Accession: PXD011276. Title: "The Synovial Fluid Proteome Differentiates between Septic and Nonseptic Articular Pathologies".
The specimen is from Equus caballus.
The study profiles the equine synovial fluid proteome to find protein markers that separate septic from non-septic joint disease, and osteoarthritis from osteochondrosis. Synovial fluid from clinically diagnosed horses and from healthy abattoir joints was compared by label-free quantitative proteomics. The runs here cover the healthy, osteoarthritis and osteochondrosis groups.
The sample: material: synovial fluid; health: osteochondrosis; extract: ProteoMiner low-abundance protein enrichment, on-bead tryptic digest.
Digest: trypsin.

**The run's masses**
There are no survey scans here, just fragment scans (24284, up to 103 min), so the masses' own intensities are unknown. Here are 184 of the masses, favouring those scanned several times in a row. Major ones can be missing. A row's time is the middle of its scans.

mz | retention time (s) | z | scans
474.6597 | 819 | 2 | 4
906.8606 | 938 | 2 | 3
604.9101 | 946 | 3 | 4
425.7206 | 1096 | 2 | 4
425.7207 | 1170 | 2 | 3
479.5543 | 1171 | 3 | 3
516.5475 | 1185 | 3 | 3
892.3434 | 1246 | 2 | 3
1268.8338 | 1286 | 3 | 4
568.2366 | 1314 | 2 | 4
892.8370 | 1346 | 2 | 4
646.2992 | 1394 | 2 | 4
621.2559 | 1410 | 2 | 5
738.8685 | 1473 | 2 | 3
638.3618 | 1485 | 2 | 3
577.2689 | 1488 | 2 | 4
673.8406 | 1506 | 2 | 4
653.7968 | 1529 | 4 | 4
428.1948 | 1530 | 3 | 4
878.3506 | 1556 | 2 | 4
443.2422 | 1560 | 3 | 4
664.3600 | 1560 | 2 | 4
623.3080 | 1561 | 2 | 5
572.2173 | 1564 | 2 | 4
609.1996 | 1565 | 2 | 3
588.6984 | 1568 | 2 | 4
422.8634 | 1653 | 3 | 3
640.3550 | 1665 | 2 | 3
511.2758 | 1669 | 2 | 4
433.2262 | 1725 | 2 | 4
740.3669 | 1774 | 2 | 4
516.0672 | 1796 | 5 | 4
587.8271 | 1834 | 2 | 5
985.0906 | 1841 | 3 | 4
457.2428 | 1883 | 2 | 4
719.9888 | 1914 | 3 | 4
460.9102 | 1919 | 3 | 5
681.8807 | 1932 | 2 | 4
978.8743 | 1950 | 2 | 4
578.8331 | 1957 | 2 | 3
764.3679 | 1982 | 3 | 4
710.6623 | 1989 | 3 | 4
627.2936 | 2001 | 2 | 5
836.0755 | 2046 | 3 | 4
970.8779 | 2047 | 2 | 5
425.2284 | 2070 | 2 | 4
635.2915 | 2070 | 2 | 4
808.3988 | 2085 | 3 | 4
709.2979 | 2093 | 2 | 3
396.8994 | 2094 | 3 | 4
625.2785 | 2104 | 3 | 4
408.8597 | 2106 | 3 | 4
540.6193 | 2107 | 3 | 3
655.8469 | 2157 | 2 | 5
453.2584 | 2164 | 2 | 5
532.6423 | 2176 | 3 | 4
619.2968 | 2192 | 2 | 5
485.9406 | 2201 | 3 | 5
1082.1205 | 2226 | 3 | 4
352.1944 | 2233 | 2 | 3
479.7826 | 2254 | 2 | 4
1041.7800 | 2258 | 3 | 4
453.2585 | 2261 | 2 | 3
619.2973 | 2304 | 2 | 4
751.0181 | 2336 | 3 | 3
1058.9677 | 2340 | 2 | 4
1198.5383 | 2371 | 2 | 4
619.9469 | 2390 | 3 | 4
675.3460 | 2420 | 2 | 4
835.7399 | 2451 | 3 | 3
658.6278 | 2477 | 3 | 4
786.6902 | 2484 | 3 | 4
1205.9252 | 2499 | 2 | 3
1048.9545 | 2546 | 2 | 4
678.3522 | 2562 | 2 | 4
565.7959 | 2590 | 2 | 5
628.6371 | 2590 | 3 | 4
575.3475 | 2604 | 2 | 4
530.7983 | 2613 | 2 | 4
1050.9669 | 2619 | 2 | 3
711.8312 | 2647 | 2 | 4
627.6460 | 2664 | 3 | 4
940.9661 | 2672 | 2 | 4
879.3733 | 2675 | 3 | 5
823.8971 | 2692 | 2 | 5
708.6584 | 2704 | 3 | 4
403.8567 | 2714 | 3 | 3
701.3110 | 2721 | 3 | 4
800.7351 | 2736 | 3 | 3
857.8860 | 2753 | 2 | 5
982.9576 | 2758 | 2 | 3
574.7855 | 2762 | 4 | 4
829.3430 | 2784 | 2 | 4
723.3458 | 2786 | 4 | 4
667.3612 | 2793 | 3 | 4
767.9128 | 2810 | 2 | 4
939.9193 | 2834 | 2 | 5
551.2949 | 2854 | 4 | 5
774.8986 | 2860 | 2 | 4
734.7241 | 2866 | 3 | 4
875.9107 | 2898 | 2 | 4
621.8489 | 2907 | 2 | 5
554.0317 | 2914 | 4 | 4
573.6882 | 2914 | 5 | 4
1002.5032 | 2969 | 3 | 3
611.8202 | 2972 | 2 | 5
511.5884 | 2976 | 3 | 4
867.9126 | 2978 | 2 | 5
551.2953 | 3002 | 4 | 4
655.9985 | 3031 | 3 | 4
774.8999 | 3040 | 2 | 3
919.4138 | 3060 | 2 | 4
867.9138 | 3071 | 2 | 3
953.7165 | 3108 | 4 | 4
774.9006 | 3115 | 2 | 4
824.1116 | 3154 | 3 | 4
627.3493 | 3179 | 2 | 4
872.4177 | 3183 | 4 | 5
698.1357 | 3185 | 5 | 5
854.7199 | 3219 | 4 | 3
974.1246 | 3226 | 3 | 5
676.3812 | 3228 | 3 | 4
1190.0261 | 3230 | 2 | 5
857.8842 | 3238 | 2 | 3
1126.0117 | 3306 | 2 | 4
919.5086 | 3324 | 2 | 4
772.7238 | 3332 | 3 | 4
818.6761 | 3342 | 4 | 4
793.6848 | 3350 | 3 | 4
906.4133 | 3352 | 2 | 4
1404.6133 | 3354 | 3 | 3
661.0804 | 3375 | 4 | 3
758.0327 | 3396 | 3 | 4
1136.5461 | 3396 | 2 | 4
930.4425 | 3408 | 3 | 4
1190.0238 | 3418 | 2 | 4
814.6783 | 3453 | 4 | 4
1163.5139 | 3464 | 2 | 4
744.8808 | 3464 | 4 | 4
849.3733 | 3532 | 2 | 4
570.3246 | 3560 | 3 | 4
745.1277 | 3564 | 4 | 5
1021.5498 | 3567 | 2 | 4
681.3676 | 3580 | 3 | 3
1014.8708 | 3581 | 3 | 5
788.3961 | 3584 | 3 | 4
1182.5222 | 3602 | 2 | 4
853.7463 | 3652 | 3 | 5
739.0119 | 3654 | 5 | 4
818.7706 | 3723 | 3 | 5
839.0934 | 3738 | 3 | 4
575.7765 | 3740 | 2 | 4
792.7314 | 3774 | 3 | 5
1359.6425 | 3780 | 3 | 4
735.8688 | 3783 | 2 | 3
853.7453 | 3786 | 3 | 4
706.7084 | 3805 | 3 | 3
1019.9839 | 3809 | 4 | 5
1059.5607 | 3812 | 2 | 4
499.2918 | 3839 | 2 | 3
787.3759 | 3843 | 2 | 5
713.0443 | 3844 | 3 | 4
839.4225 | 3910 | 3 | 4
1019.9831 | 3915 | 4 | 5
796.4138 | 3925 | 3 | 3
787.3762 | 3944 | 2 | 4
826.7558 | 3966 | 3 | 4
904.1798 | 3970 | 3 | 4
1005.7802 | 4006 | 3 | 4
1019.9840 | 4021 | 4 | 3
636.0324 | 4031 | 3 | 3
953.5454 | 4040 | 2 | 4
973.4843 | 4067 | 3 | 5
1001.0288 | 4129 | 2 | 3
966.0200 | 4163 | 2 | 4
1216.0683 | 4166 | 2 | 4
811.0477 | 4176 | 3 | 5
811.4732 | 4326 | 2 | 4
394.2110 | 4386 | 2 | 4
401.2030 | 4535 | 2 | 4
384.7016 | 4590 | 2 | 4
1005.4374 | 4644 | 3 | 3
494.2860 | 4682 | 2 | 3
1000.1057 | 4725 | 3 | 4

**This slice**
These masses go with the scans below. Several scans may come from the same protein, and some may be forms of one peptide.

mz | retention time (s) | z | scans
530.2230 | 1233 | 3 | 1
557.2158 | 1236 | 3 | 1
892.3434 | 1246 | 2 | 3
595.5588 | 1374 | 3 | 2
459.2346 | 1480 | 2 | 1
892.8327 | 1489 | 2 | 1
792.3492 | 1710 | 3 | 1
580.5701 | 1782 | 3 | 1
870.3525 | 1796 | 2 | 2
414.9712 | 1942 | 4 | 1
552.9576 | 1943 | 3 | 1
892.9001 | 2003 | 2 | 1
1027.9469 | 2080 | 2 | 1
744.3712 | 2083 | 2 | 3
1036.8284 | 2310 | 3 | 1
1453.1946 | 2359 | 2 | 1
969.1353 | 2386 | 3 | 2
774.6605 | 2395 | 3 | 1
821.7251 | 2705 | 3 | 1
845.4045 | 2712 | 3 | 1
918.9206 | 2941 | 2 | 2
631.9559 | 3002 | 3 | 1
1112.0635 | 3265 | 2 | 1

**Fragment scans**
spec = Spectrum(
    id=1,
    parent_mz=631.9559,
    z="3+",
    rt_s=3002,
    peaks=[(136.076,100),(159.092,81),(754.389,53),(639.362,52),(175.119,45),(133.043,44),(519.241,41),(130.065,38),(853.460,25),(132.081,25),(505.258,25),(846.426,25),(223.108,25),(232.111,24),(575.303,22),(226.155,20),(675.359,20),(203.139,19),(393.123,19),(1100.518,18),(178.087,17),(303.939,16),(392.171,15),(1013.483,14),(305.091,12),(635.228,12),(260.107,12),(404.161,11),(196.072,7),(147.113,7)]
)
Labelled peaks: 175.12: y1 +R; 392.17: y3 +C[Carbamidomethyl]G; 505.26: y4 +L; 675.36: y6 +GL; 846.43: y8 +GN; 305.09: b2 +[Carbamidomethyl]-SC[Carbamidomethyl]; 404.16: b3 +V; 635.23: b5 +C[Carbamidomethyl]A; 133.04: immonium C(cam); 159.09: immonium W
Suggested sequence: [Carbamidomethyl]-SC[Carbamidomethyl]VC[Carbamidomethyl]AVGWAGNGLLC[Carbamidomethyl]GR
How sure: 0.85

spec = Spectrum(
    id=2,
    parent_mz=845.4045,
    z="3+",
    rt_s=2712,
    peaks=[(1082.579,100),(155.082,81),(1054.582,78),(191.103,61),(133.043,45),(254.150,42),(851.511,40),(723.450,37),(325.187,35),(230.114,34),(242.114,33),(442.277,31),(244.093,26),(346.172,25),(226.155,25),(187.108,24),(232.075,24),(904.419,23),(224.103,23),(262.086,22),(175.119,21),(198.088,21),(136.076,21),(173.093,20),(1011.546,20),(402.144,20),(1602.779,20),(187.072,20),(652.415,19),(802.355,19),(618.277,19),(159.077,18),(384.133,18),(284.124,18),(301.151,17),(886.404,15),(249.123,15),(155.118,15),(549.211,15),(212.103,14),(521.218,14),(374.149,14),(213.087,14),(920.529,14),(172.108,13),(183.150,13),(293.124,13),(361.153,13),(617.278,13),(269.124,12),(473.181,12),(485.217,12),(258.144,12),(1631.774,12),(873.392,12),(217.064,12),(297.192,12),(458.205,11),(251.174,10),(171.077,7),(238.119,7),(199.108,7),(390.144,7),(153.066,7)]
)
Labelled peaks: 191.10: y2 +TA; 904.42: y9; 187.11: b2 +VS; 442.28: b4 +VR; 652.42: b6 +PL; 723.45: b7 +A; 851.51: b8 +Q; 1011.55: b9 +C[Carbamidomethyl]; 1082.58: b10 +A; 173.09: y2-H2O; 301.15: y3-H2O; 886.40: y9-H2O; 1054.58: a10; 224.10: internal PGS-H2O; 242.11: internal PGS; 254.15: internal PGV; 325.19: internal PGVA; 390.14: internal C[Carbamidomethyl]TQ; 402.14: internal PGSC[Carbamidomethyl]; 485.22: internal PGVAC[Carbamidomethyl]; 549.21: internal PGSC[Carbamidomethyl]F; 133.04: immonium C(cam)
Suggested sequence: VSVRPLAQC[Carbamidomethyl]APGSC[Carbamidomethyl]FPGVAC[Carbamidomethyl]TQTA
How sure: 0.90

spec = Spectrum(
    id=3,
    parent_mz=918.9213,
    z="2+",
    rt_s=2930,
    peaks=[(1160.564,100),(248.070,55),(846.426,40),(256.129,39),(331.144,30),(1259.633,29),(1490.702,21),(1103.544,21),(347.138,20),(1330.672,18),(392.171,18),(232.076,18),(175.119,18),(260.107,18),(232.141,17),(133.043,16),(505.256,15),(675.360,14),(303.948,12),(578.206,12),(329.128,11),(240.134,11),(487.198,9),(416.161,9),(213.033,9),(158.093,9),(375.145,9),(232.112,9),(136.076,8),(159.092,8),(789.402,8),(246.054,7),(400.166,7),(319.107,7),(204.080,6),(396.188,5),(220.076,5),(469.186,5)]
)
Relative to scan 1, the neutral mass is about 57.02 Da lighter. Recurring here: that scan's y1, y3, y4, y6 and y8. Moved by the same mass: that scan's b2 to 248.07, b3 to 347.14, b5 to 578.21.
Labelled peaks: 175.12: y1 +R; 232.14: y2 +G; 392.17: y3 +C[Carbamidomethyl]; 505.26: y4 +L; 675.36: y6 +GL; 789.40: y7 +N; 846.43: y8 +G; 1103.54: y10 +WA; 1160.56: y11 +G; 1259.63: y12 +V; 1330.67: y13 +A; 1490.70: y14 +C[Carbamidomethyl]; 248.07: b2 +SC[Carbamidomethyl]; 347.14: b3 +V; 578.21: b5 +C[Carbamidomethyl]A; 158.09: y1-NH3; 375.15: y3-NH3; 329.13: b3-H2O; 220.08: a2; 204.08: internal C[Carbamidomethyl]A-CO; 232.08: internal C[Carbamidomethyl]A; 232.11: internal C[Carbamidomethyl]V-CO; 260.11: internal C[Carbamidomethyl]V; 331.14: internal VC[Carbamidomethyl]A; 133.04: immonium C(cam); 159.09: immonium W
Suggested sequence: SC[Carbamidomethyl]VC[Carbamidomethyl]AVGWAGNGLLC[Carbamidomethyl]GR
How sure: 0.99

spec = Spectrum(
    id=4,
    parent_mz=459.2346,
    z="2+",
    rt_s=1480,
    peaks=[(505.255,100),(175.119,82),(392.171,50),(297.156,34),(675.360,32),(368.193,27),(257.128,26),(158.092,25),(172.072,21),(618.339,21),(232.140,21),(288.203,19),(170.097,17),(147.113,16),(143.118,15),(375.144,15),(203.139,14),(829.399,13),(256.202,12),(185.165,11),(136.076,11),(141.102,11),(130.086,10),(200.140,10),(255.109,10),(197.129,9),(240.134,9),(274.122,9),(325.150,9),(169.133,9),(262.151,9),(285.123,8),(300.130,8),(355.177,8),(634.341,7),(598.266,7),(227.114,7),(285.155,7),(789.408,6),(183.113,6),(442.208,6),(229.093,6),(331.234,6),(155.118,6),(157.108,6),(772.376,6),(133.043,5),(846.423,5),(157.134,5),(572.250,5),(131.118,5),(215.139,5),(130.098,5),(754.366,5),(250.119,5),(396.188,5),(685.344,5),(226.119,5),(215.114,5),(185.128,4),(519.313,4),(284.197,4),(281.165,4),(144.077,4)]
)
Compared with scan 3, the neutral mass is about 919.37 Da lighter. Recurring here: that scan's y1, y2, y3, y4, y6, y7 and y8.
Labelled peaks: 175.12: y1 +R; 232.14: y2 +G; 392.17: y3 +C[Carbamidomethyl]; 505.26: y4 +L; 618.34: y5 +L; 675.36: y6 +G; 789.41: y7 +N; 846.42: y8 +G; 300.13: b4; 157.11: y1-H2O; 158.09: y1-NH3; 375.14: y3-NH3; 772.38: y7-NH3; 829.40: y8-NH3; 396.19: b5-NH3; 215.11: a3; 144.08: internal GN-CO; 172.07: internal GN; 229.09: internal GNG; 274.12: internal LC[Carbamidomethyl]; 284.20: internal GLL; 285.16: internal NGL; 133.04: immonium C(cam)
Suggested sequence: AGNGLLC[Carbamidomethyl]GR
How sure: 0.99

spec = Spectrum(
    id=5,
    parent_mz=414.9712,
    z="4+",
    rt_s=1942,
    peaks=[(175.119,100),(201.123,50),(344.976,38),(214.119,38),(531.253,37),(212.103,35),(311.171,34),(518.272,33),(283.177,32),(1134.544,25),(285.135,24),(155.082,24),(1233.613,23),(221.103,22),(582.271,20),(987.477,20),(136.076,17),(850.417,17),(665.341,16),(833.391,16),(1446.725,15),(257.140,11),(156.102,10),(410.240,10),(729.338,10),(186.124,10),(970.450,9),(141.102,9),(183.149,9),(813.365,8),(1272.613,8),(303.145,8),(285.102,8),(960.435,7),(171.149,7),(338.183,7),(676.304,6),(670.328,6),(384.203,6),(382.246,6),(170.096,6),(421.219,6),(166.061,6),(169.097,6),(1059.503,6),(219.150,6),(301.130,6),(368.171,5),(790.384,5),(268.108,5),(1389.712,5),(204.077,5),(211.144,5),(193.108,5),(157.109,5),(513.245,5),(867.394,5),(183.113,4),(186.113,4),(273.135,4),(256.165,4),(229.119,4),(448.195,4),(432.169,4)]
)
Labelled peaks: 175.12: y1 +R; 531.25: y5; 850.42: y7 +YR; 987.48: y8 +H; 1134.54: y9 +F; 1233.61: y10 +V; 1389.71: y12 +GV; 1446.73: y13 +G; 211.14: b2 +LP; 157.11: y1-H2O; 513.25: y5-H2O; 670.33: y6-NH3; 833.39: y7-NH3; 970.45: y8-NH3; 183.15: a2; 212.10: internal PGG; 214.12: internal GGV; 256.17: internal GVV; 311.17: internal PGGV; 384.20: internal VFH; 410.24: internal PGGVV; 448.20: internal FHY; 136.08: immonium Y
Suggested sequence: LPGGVVFHYRPGSDR
How sure: 0.99

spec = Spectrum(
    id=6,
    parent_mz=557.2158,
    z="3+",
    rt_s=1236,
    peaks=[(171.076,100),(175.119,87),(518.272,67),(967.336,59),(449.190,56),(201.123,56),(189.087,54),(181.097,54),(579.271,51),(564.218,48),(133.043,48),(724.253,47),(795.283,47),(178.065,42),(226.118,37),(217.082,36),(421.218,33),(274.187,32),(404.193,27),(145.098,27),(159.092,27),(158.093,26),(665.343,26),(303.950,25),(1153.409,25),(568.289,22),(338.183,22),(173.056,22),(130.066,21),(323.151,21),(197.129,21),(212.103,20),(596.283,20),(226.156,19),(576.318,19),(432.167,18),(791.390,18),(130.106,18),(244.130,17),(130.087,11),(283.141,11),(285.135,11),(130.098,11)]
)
Labelled peaks: 175.12: y1 +R; 449.19: y3 +NC[Carbamidomethyl]; 564.22: y4 +D; 724.25: y5 +C[Carbamidomethyl]; 795.28: y6 +A; 967.34: y8 +GD; 1153.41: y9 +W; 217.08: b2 +TD; 158.09: y1-NH3; 432.17: y3-NH3; 189.09: a2; 133.04: immonium C(cam); 159.09: immonium W
Suggested sequence: TDGDKWGDAC[Carbamidomethyl]DNC[Carbamidomethyl]R
How sure: 0.99

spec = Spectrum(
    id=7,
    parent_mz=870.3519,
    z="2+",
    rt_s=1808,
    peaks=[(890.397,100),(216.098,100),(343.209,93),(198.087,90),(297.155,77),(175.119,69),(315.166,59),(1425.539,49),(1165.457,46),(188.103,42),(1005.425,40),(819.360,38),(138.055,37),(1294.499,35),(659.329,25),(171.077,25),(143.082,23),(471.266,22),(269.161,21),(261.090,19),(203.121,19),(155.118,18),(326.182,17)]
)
Labelled peaks: 175.12: y1 +R; 343.21: y3 +PA; 471.27: y4 +Q; 659.33: y6 +GM; 819.36: y7 +C[Carbamidomethyl]; 890.40: y8 +A; 1005.43: y9 +D; 1165.46: y10 +C[Carbamidomethyl]; 1294.50: y11 +E; 1425.54: y12 +M; 216.10: b2 +NT; 315.17: b3 +V; 326.18: y3-NH3; 198.09: b2-H2O; 297.16: b3-H2O; 188.10: a2; 261.09: internal ME
Suggested sequence: NTVMEC[Carbamidomethyl]DAC[Carbamidomethyl]GMQPAR
How sure: 0.99

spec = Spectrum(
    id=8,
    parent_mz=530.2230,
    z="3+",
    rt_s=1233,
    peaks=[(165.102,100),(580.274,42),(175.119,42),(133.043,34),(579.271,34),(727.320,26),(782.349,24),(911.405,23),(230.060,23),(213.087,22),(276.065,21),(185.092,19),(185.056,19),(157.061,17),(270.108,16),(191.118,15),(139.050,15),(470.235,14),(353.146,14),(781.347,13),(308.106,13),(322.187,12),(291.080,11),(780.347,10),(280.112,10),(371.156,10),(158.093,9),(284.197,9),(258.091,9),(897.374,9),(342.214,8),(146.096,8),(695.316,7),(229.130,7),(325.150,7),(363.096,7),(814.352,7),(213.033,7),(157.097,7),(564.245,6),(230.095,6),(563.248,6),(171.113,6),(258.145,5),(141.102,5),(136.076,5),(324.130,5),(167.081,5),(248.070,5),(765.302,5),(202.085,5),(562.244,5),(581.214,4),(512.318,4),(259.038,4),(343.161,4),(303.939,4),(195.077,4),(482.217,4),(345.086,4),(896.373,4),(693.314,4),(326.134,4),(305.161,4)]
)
Labelled peaks: 470.24: y3 +H[Carbamidomethyl]EK; 727.32: y5 +PC[Carbamidomethyl]; 814.35: y6 +S; 911.41: y7 +P; 308.11: b2 +FC[Carbamidomethyl]; 258.15: y2-H2O; 280.11: a2; 133.04: immonium C(cam)
Suggested sequence: FC[Carbamidomethyl]PDGTPSPC[Carbamidomethyl]H[Carbamidomethyl]EK
How sure: 0.40

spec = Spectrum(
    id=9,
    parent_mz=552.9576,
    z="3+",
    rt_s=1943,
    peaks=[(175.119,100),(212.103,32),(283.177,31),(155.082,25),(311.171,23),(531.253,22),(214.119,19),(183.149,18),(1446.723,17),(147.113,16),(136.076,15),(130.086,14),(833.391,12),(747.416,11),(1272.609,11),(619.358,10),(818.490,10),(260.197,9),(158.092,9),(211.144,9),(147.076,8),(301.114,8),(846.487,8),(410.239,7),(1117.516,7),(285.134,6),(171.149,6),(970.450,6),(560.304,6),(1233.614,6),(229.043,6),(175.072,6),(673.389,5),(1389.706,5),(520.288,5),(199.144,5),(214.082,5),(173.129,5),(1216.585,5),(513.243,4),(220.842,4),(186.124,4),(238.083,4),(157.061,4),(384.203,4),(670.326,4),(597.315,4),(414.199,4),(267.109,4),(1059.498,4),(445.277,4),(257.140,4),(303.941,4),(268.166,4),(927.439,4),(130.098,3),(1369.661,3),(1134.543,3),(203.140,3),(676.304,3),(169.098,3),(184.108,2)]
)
The same neutral mass as scan 5, at another charge and at about the same time. Recurring here: that scan's b2, y1, y5, y9, y10, y12 and y13.
Labelled peaks: 175.12: y1 +R; 531.25: y5; 1134.54: y9; 1233.61: y10 +V; 1389.71: y12 +GV; 1446.72: y13 +G; 211.14: b2 +LP; 268.17: b3 +G; 158.09: y1-NH3; 513.24: y5-H2O; 670.33: y6-NH3; 833.39: y7-NH3; 970.45: y8-NH3; 1117.52: y9-NH3; 1216.59: y10-NH3; 183.15: a2; 212.10: internal PGG; 214.12: internal GGV; 311.17: internal PGGV; 384.20: internal VFH; 410.24: internal PGGVV; 136.08: immonium Y
Suggested sequence: LPGGVVFHYRPGSDR
How sure: 0.90

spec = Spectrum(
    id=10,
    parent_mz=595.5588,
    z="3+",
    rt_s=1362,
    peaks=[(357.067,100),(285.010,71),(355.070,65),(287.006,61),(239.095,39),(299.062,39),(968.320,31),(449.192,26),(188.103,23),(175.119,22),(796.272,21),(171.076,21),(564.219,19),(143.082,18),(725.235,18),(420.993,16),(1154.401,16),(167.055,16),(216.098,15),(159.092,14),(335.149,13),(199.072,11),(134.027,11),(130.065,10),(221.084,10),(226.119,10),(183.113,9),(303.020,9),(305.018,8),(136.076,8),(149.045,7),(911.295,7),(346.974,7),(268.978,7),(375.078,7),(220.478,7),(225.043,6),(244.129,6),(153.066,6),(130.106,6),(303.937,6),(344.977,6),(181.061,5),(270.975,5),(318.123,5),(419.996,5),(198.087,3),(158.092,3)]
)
Labelled peaks: 175.12: y1 +R; 335.15: y2 +C[Carbamidomethyl]; 725.24: y5 +C[Carbamidomethyl]DN[Deamidated]; 796.27: y6 +A; 911.30: y7 +D; 968.32: y8 +G; 1154.40: y9 +W; 216.10: b2 +NT; 158.09: y1-NH3; 318.12: y2-NH3; 198.09: b2-H2O; 199.07: b2-NH3; 188.10: a2; 159.09: immonium W
Suggested sequence: NTDGDKWGDAC[Carbamidomethyl]DN[Deamidated]C[Carbamidomethyl]R
How sure: 0.65

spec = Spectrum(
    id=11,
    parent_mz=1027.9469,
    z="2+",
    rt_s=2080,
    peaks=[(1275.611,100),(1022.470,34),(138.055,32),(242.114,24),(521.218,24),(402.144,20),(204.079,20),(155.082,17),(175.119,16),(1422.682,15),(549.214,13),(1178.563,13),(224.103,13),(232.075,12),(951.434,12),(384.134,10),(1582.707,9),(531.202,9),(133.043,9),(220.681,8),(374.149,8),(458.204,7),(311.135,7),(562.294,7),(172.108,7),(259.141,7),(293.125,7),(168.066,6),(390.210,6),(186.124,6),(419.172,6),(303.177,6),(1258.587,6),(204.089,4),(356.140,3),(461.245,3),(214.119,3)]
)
Labelled peaks: 175.12: y1 +R; 303.18: y3 +GA; 390.21: y4 +S; 461.25: y5 +A; 562.29: y6 +T; 951.43: y9 +C[Carbamidomethyl]TQ; 1022.47: y10 +A; 1178.56: y12 +GV; 1275.61: y13 +P; 1422.68: y14 +F; 1582.71: y15 +C[Carbamidomethyl]; 232.08: b2 +C[Carbamidomethyl]A; 1258.59: y13-NH3; 133.04: a1; 204.08: a2; 155.08: internal PG; 224.10: internal PGS-H2O; 242.11: internal PGS; 402.14: internal PGSC[Carbamidomethyl]; 549.21: internal PGSC[Carbamidomethyl]F
Suggested sequence: C[Carbamidomethyl]APGSC[Carbamidomethyl]FPGVAC[Carbamidomethyl]TQTASGAR
How sure: 0.99

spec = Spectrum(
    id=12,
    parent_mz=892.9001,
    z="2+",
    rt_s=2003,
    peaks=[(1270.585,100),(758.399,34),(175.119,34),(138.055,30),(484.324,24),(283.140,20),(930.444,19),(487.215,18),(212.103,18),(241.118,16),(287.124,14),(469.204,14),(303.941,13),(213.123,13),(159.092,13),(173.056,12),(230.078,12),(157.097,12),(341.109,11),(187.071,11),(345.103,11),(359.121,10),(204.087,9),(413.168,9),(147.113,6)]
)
Labelled peaks: 175.12: y1 +R; 484.32: y4 +PLV; 758.40: y6 +NC[Carbamidomethyl]; 930.44: y8 +GD; 1270.59: y11 +PNE; 187.07: b2 +AD; 359.12: b4 +GD; 341.11: b4-H2O; 157.10: internal GV; 173.06: internal DG; 212.10: internal PN; 230.08: internal DN; 345.10: internal DGDG
Suggested sequence: ADGDGVPNEGDNC[Carbamidomethyl]PLVR
How sure: 0.90

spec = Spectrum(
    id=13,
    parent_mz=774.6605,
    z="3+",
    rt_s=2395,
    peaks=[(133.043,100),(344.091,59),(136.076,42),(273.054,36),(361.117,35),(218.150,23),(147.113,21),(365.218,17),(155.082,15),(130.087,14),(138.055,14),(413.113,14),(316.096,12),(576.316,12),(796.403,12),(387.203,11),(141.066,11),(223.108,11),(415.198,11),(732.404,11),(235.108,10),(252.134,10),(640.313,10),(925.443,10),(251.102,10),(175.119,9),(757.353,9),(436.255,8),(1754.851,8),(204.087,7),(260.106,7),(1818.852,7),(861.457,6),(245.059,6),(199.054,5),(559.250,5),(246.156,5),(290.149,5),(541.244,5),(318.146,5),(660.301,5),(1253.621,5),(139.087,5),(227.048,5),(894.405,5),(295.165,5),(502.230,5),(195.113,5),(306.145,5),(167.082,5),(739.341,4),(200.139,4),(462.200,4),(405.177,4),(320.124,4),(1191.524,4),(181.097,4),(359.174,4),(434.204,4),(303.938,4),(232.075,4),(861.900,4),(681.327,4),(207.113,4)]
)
Labelled peaks: 147.11: y1 +K; 218.15: y2 +A; 365.22: y3 +F; 436.26: y4 +A; 640.31: y6 +GM[Oxidation]; 796.40: y8 +GV; 925.44: y9 +E; 1818.85: y18; 660.30: y19³⁺ +C[Carbamidomethyl]; 273.05: b2 +C[Pyro-carbamidomethyl]E; 344.09: b3 +A; 130.09: y1-NH3; 200.14: y2-H2O; 576.32: y6-CH4SO; 732.40: y8-CH4SO; 1253.62: y13-CH4SO; 1754.85: y18-CH4SO; 245.06: a2; 316.10: a3; 252.13: internal PPG; 290.15: internal AFA; 318.15: internal PGY; 361.12: internal EAC[Carbamidomethyl]; 405.18: internal PGYS; 415.20: internal PPGY; 462.20: internal PGYSG; 502.23: internal PPGYS; 559.25: internal PPGYSG; 133.04: immonium C(cam); 136.08: immonium Y
Suggested sequence: C[Pyro-carbamidomethyl]EAC[Carbamidomethyl]PPGYSGPTHEGVGM[Oxidation]AFAK
How sure: 0.40

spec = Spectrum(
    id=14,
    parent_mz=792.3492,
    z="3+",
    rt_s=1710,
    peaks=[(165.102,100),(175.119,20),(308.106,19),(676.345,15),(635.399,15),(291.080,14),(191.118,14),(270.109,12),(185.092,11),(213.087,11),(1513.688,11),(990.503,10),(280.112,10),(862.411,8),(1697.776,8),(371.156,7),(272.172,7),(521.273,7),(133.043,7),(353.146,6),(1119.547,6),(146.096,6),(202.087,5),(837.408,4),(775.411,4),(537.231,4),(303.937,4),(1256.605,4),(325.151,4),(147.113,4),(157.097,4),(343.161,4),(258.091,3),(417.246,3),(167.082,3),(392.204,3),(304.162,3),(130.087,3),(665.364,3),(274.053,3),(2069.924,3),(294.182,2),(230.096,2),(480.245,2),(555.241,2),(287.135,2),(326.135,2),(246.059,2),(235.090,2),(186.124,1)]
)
Labelled peaks: 175.12: y1 +R; 304.16: y2 +E; 417.25: y3 +L; 676.35: y5 +C[Carbamidomethyl]V; 862.41: y7 +AD; 990.50: y8 +K; 1119.55: y9 +E; 1256.61: y10 +H; 1513.69: y12 +PC[Carbamidomethyl]; 1697.78: y14 +PS; 308.11: b2 +FC[Carbamidomethyl]; 287.14: y2-NH3; 280.11: a2; 270.11: internal PDG; 343.16: internal GTPS; 371.16: internal PDGT; 555.24: internal PDGTPS; 133.04: immonium C(cam)
Suggested sequence: FC[Carbamidomethyl]PDGTPSPC[Carbamidomethyl]HEKADC[Carbamidomethyl]VLER
How sure: 0.99

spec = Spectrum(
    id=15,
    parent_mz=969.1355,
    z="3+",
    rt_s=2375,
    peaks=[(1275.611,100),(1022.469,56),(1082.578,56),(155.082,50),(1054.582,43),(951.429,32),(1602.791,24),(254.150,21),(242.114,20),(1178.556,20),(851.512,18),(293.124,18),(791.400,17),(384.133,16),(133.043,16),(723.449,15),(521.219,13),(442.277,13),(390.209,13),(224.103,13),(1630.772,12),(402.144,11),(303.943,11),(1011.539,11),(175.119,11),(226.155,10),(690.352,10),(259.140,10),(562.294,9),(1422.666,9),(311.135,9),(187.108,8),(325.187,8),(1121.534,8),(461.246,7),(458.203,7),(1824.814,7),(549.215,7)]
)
Compared with scan 2, the neutral mass is about 371.19 Da heavier. Shared peaks include that scan's b2, b4, b7, b8, b9 and b10. Shifted by that mass: that scan's y2 to 562.29 (y6 here), y9 to 1275.61 (y13 here).
Labelled peaks: 175.12: y1 +R; 390.21: y4 +SGA; 461.25: y5 +A; 562.29: y6 +T; 690.35: y7 +Q; 791.40: y8 +T; 951.43: y9 +C[Carbamidomethyl]; 1022.47: y10 +A; 1121.53: y11 +V; 1178.56: y12 +G; 1275.61: y13 +P; 1422.67: y14 +F; 187.11: b2 +VS; 442.28: b4 +VR; 723.45: b7 +PLA; 851.51: b8 +Q; 1011.54: b9 +C[Carbamidomethyl]; 1082.58: b10 +A; 1630.77: b15; 1054.58: a10; 1602.79: a15; 155.08: internal PG; 224.10: internal PGS-H2O; 242.11: internal PGS; 254.15: internal PGV; 325.19: internal PGVA; 402.14: internal PGSC[Carbamidomethyl]; 549.22: internal PGSC[Carbamidomethyl]F; 133.04: immonium C(cam)
Suggested sequence: VSVRPLAQC[Carbamidomethyl]APGSC[Carbamidomethyl]FPGVAC[Carbamidomethyl]TQTASGAR
How sure: 0.99

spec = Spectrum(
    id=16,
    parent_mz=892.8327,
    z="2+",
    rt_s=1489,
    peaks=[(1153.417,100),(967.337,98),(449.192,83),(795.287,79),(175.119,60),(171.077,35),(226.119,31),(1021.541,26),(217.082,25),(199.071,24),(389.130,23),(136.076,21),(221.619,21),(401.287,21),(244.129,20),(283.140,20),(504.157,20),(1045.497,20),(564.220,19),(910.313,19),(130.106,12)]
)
Relative to scan 6, this peptide measures about 115.03 Da heavier. Recurring here: that scan's y1, y3, y4, y6, y8 and y9.
Labelled peaks: 175.12: y1 +R; 449.19: y3 +NC[Carbamidomethyl]; 564.22: y4 +D; 795.29: y6 +AC[Carbamidomethyl]; 910.31: y7 +D; 967.34: y8 +G; 1153.42: y9 +W; 217.08: b2 +N[Deamidated]T; 389.13: b4 +DG; 504.16: b5 +D; 199.07: b2-H2O; 244.13: internal DK
Suggested sequence: N[Deamidated]TDGDKWGDAC[Carbamidomethyl]DNC[Carbamidomethyl]R
How sure: 0.95

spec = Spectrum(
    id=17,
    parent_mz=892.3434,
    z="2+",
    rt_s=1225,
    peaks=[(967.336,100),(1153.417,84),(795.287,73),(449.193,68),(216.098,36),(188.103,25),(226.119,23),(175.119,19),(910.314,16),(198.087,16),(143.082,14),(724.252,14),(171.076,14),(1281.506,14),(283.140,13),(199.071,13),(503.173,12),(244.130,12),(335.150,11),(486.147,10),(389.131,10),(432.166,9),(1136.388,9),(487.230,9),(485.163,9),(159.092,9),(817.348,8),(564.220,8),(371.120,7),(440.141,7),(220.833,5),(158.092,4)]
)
Compared with scan 16, the neutral mass is about 0.98 Da lighter. Recurring here: that scan's y1, y3, y4, y6, y7, y8 and y9. Moved by the same mass: that scan's b2 to 216.10, b5 to 503.17.
Labelled peaks: 175.12: y1 +R; 335.15: y2 +C[Carbamidomethyl]; 449.19: y3 +N; 564.22: y4 +D; 724.25: y5 +C[Carbamidomethyl]; 795.29: y6 +A; 910.31: y7 +D; 967.34: y8 +G; 1153.42: y9 +W; 1281.51: y10 +K; 216.10: b2 +NT; 503.17: b5 +DGD; 817.35: b7 +KW; 158.09: y1-NH3; 432.17: y3-NH3; 1136.39: y9-NH3; 198.09: b2-H2O; 199.07: b2-NH3; 371.12: b4-NH3; 485.16: b5-H2O; 486.15: b5-NH3; 188.10: a2; 244.13: internal DK; 389.13: internal TDGD; 487.23: internal GDKW; 159.09: immonium W
Suggested sequence: NTDGDKWGDAC[Carbamidomethyl]DNC[Carbamidomethyl]R
How sure: 0.99

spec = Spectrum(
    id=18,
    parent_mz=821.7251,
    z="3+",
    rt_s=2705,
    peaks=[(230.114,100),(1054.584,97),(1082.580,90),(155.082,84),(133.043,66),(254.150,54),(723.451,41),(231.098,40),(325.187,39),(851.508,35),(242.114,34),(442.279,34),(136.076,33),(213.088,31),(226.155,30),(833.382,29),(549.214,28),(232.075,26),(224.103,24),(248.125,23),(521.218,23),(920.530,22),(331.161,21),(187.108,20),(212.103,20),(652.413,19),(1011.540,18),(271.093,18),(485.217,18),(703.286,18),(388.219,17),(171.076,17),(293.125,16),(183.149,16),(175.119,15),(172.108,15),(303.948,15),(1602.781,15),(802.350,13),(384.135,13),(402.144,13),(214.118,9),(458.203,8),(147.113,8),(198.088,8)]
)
Against scan 2, this peptide measures about 71.04 Da lighter. The peaks in common include scan 2's b2, b4, b6, b7, b8, b9 and b10. Shifted by that mass: that scan's y9 to 833.38 (y8 here).
Labelled peaks: 248.13: y2 +QT; 833.38: y8; 187.11: b2 +VS; 442.28: b4 +VR; 652.41: b6 +PL; 723.45: b7 +A; 851.51: b8 +Q; 1011.54: b9 +C[Carbamidomethyl]; 1082.58: b10 +A; 230.11: y2-H2O; 231.10: y2-NH3; 331.16: y3-H2O; 1054.58: a10; 224.10: internal PGS-H2O; 242.11: internal PGS; 254.15: internal PGV; 325.19: internal PGVA; 402.14: internal PGSC[Carbamidomethyl]; 485.22: internal PGVAC[Carbamidomethyl]; 549.21: internal PGSC[Carbamidomethyl]F; 133.04: immonium C(cam)
Suggested sequence: VSVRPLAQC[Carbamidomethyl]APGSC[Carbamidomethyl]FPGVAC[Carbamidomethyl]TQT
How sure: 0.90

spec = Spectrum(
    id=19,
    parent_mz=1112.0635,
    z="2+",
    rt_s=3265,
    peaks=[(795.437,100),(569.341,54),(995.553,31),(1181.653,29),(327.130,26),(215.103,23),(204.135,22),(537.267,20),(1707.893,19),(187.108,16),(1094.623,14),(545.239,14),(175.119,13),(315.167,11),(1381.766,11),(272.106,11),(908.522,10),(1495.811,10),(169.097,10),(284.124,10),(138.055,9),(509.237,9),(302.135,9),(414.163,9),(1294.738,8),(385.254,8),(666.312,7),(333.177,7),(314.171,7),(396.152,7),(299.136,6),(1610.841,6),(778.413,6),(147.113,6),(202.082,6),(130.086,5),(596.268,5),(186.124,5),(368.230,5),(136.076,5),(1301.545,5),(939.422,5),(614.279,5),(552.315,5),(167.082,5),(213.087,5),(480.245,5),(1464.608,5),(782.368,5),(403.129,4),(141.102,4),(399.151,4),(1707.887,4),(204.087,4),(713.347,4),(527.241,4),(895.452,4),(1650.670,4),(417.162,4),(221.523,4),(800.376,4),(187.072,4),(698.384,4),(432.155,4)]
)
Labelled peaks: 175.12: y1 +R; 385.25: y3 +PL; 569.34: y5 +PS; 698.38: y6 +E; 795.44: y7 +P; 908.52: y8 +I; 995.55: y9 +S; 1094.62: y10 +V; 1181.65: y11 +S; 1294.74: y12 +L; 1381.77: y13 +S; 1495.81: y14 +N; 1610.84: y15 +D; 1707.89: y16 +P; 215.10: b2 +VD; 314.17: b3 +V; 368.23: y3-NH3; 552.32: y5-NH3; 778.41: y7-NH3; 187.11: a2; 202.08: internal NS; 213.09: internal DP; 284.12: internal DVS-H2O; 302.14: internal DVS; 315.17: internal NSL; 327.13: internal PDN; 414.16: internal PDNS; 417.16: internal DVSD; 614.28: internal PDNSLS
Suggested sequence: VDVSDPDNSLSVSIPEPSPLR
How sure: 0.99

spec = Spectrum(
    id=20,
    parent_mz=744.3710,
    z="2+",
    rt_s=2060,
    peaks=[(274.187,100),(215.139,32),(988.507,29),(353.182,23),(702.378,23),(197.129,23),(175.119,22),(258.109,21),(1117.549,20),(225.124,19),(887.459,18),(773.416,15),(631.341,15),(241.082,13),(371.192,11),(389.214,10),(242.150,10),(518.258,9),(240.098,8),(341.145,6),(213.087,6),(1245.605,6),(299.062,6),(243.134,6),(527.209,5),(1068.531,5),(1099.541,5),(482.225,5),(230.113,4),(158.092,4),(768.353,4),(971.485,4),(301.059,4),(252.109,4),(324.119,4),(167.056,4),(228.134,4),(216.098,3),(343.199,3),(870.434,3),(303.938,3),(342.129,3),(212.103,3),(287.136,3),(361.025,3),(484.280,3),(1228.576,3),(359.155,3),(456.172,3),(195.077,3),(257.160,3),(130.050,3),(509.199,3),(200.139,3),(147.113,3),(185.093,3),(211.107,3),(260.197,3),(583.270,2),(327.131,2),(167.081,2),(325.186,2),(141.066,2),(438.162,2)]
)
Labelled peaks: 175.12: y1 +R; 274.19: y2 +V; 389.21: y3 +D; 518.26: y4 +Q[Deamidated]; 631.34: y5 +L; 702.38: y6 +A; 773.42: y7 +A; 887.46: y8 +N; 988.51: y9 +T; 1117.55: y10 +E; 1245.61: y11 +Q; 243.13: b2 +EL; 371.19: b3 +Q; 158.09: y1-NH3; 257.16: y2-NH3; 870.43: y8-NH3; 971.49: y9-NH3; 1228.58: y11-NH3; 225.12: b2-H2O; 353.18: b3-H2O; 482.23: b4-H2O; 583.27: b5-H2O; 768.35: b7-H2O; 215.14: a2; 343.20: a3; 216.10: internal TN; 230.11: internal QE-CO; 240.10: internal QE-H2O; 242.15: internal LQ; 258.11: internal QE; 287.14: internal TNA; 341.15: internal QET-H2O; 359.16: internal QET
Suggested sequence: ELQETNAALQ[Deamidated]DVR
How sure: 0.98

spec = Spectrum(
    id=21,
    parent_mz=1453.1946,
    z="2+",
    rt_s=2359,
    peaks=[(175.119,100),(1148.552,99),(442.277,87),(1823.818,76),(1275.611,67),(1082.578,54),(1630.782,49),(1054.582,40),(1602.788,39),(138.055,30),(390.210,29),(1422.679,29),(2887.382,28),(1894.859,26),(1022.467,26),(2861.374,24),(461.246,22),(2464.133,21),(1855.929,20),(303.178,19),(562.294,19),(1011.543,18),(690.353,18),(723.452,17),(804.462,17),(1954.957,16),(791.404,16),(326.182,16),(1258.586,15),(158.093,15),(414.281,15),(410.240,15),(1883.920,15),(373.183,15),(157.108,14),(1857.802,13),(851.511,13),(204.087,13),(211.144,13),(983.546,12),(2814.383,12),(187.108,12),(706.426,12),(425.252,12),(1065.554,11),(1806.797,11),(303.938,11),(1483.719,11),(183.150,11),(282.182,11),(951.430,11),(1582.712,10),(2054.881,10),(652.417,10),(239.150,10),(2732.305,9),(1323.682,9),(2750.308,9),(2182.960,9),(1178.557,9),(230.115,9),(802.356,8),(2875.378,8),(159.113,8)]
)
Same neutral mass as scan 15, at another charge and at about the same time. Recurring here: scan 15's y6, y7, y8, y9, y10, y12, y13 and y14.
Labelled peaks: 175.12: y1 +R; 303.18: y3 +GA; 390.21: y4 +S; 461.25: y5 +A; 562.29: y6 +T; 690.35: y7 +Q; 791.40: y8 +T; 951.43: y9 +C[Carbamidomethyl]; 1022.47: y10 +A; 1178.56: y12 +GV; 1275.61: y13 +P; 1422.68: y14 +F; 1582.71: y15 +C[Carbamidomethyl]; 1823.82: y18 +PGS; 1894.86: y19 +A; 2054.88: y20 +C[Carbamidomethyl]; 2182.96: y21 +Q; 2464.13: y24 +PLA; 187.11: b2 +VS; 442.28: b4 +VR; 652.42: b6 +PL; 723.45: b7 +A; 851.51: b8 +Q; 1011.54: b9 +C[Carbamidomethyl]; 1082.58: b10 +A; 1323.68: b13 +PGS; 1483.72: b14 +C[Carbamidomethyl]; 1630.78: b15 +F; 1883.92: b18 +PGV; 1954.96: b19 +A; 1258.59: b24²⁺; 157.11: y1-H2O; 158.09: y1-NH3; 373.18: y4-NH3; 1806.80: y18-NH3; 425.25: b4-NH3; 706.43: b7-NH3; 1065.55: b10-NH3; 159.11: a2; 414.28: a4; 983.55: a9; 1054.58: a10; 1602.79: a15; 1855.93: a18; 183.15: internal PL-CO; 211.14: internal PL; 230.12: internal TQ; 282.18: internal PLA; 410.24: internal PLAQ
Suggested sequence: VSVRPLAQC[Carbamidomethyl]APGSC[Carbamidomethyl]FPGVAC[Carbamidomethyl]TQTASGAR
How sure: 0.99

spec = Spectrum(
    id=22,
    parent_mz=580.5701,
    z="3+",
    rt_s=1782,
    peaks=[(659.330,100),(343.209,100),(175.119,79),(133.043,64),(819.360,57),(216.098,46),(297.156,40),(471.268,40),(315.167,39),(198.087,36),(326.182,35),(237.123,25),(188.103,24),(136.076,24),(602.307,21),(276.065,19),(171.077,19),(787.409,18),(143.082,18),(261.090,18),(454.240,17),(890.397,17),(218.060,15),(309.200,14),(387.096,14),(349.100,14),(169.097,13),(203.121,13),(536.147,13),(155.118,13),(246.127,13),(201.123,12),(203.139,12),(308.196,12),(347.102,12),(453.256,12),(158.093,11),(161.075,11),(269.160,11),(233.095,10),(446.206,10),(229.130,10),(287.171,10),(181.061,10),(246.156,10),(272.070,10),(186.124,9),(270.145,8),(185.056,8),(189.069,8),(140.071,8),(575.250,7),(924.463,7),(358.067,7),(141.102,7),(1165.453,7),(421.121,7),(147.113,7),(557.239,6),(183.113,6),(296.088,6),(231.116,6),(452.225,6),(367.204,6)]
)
Same neutral mass as scan 7, in a different charge state and at about the same time. Recurring here: scan 7's b3, y1, y3, y4, y6, y7, y8 and y10.
Labelled peaks: 175.12: y1 +R; 246.16: y2 +A; 343.21: y3 +P; 471.27: y4 +Q; 602.31: y5 +M; 659.33: y6 +G; 819.36: y7 +C[Carbamidomethyl]; 890.40: y8 +A; 1165.45: y10 +C[Carbamidomethyl]D; 216.10: b2 +NT; 315.17: b3 +V; 446.21: b4 +M; 575.25: b5 +E; 158.09: y1-NH3; 229.13: y2-NH3; 326.18: y3-NH3; 453.26: y4-H2O; 454.24: y4-NH3; 198.09: b2-H2O; 297.16: b3-H2O; 557.24: b5-H2O; 188.10: a2; 287.17: a3; 141.10: internal PA-CO; 161.08: internal GM-CO; 169.10: internal PA; 183.11: internal TV-H2O; 189.07: internal GM; 201.12: internal TV; 203.12: internal VM-CO; 218.06: internal C[Carbamidomethyl]G; 231.12: internal VM; 233.10: internal ME-CO; 261.09: internal ME; 276.07: internal C[Carbamidomethyl]D; 347.10: internal C[Carbamidomethyl]DA; 349.10: internal C[Carbamidomethyl]GM; 421.12: internal MEC[Carbamidomethyl]; 536.15: internal MEC[Carbamidomethyl]D; 133.04: immonium C(cam)
Suggested sequence: NTVMEC[Carbamidomethyl]DAC[Carbamidomethyl]GMQPAR
How sure: 0.99

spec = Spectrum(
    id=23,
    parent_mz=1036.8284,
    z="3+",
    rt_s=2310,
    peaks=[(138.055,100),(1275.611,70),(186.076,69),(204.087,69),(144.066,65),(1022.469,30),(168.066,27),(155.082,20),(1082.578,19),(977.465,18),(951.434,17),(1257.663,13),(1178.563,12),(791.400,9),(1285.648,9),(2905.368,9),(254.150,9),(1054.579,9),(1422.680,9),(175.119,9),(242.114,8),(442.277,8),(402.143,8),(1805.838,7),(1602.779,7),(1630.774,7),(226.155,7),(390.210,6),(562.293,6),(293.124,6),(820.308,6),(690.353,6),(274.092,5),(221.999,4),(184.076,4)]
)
Labelled peaks: 175.12: y1 +R; 390.21: y4 +SGA; 562.29: y6 +TA; 690.35: y7 +Q; 791.40: y8 +T; 951.43: y9 +C[Carbamidomethyl]; 1022.47: y10 +A; 1178.56: y12 +GV; 1275.61: y13 +P; 1422.68: y14 +F; 442.28: b4; 1082.58: b10; 1630.77: b15; 1054.58: a10; 1602.78: a15; 138.06: HexNAc fragment oxonium; 144.07: HexNAc fragment oxonium; 168.07: HexNAc-2H2O oxonium; 186.08: HexNAc-H2O oxonium; 204.09: HexNAc oxonium; 2905.37: Y0; 155.08: internal PG; 242.11: internal PGS; 254.15: internal PGV; 402.14: internal PGSC[Carbamidomethyl]
Suggested sequence: VSVRPLAQC[Carbamidomethyl]APGSC[Carbamidomethyl]FPGVAC[Carbamidomethyl]TQTASGAR and O-linked sugar of composition HexNAc1 (+203.079 Da), position not fixed by the fragments
How sure: 0.90

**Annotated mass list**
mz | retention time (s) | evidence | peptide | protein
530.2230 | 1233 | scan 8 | FC[Carbamidomethyl]PDGTPSPC[Carbamidomethyl]H[Carbamidomethyl]EK (only a guess) | COMP, if the peptide is right
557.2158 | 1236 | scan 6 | TDGDKWGDAC[Carbamidomethyl]DNC[Carbamidomethyl]R | COMP
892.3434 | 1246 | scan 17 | NTDGDKWGDAC[Carbamidomethyl]DNC[Carbamidomethyl]R | COMP
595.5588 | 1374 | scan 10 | NTDGDKWGDAC[Carbamidomethyl]DN[Deamidated]C[Carbamidomethyl]R (uncertain) | COMP, if the peptide is right
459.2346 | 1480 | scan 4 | AGNGLLC[Carbamidomethyl]GR | COMP
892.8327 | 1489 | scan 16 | N[Deamidated]TDGDKWGDAC[Carbamidomethyl]DNC[Carbamidomethyl]R | COMP
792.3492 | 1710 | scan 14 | FC[Carbamidomethyl]PDGTPSPC[Carbamidomethyl]HEKADC[Carbamidomethyl]VLER | COMP
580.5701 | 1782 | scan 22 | NTVMEC[Carbamidomethyl]DAC[Carbamidomethyl]GMQPAR | COMP
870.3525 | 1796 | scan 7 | NTVMEC[Carbamidomethyl]DAC[Carbamidomethyl]GMQPAR | COMP
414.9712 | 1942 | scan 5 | LPGGVVFHYRPGSDR | ACAN
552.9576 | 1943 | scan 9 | LPGGVVFHYRPGSDR | ACAN
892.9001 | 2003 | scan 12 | ADGDGVPNEGDNC[Carbamidomethyl]PLVR | COMP
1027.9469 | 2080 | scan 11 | C[Carbamidomethyl]APGSC[Carbamidomethyl]FPGVAC[Carbamidomethyl]TQTASGAR | COMP
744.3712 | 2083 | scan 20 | ELQETNAALQ[Deamidated]DVR | COMP
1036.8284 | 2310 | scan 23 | VSVRPLAQC[Carbamidomethyl]APGSC[Carbamidomethyl]FPGVAC[Carbamidomethyl]TQTASGAR, carrying O-linked sugar of composition HexNAc1 (+203.079 Da) at an undetermined site | COMP
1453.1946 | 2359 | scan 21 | VSVRPLAQC[Carbamidomethyl]APGSC[Carbamidomethyl]FPGVAC[Carbamidomethyl]TQTASGAR | COMP
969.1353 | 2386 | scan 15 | VSVRPLAQC[Carbamidomethyl]APGSC[Carbamidomethyl]FPGVAC[Carbamidomethyl]TQTASGAR | COMP
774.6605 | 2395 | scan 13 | C[Pyro-carbamidomethyl]EAC[Carbamidomethyl]PPGYSGPTHEGVGM[Oxidation]AFAK (only a guess) | COMP, if the peptide is right
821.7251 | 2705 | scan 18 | VSVRPLAQC[Carbamidomethyl]APGSC[Carbamidomethyl]FPGVAC[Carbamidomethyl]TQT | COMP
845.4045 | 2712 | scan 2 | VSVRPLAQC[Carbamidomethyl]APGSC[Carbamidomethyl]FPGVAC[Carbamidomethyl]TQTA | COMP
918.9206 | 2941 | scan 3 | SC[Carbamidomethyl]VC[Carbamidomethyl]AVGWAGNGLLC[Carbamidomethyl]GR | COMP
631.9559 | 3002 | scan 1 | [Carbamidomethyl]-SC[Carbamidomethyl]VC[Carbamidomethyl]AVGWAGNGLLC[Carbamidomethyl]GR | COMP
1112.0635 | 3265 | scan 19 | VDVSDPDNSLSVSIPEPSPLR | ACAN

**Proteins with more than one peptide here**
- Scans 1, 2, 3, 4, 6, 7, 11, 12, 14, 15, 16, 17, 18, 20, 21, 22 and 23: 12 peptides of Cartilage oligomeric matrix protein (COMP, F6U3D3). These scans cover residues 42-54, 69-83, 87-114, 232-251, 256-272, 320-336 and 342-356 of its 761 residues. Scans 8, 10 and 13 may belong here too.
- Scans 5, 9 and 19: 2 peptides of Aggrecan core protein (ACAN, F7C3C6). These scans cover residues 20-40 and 480-494 of its 2665 residues.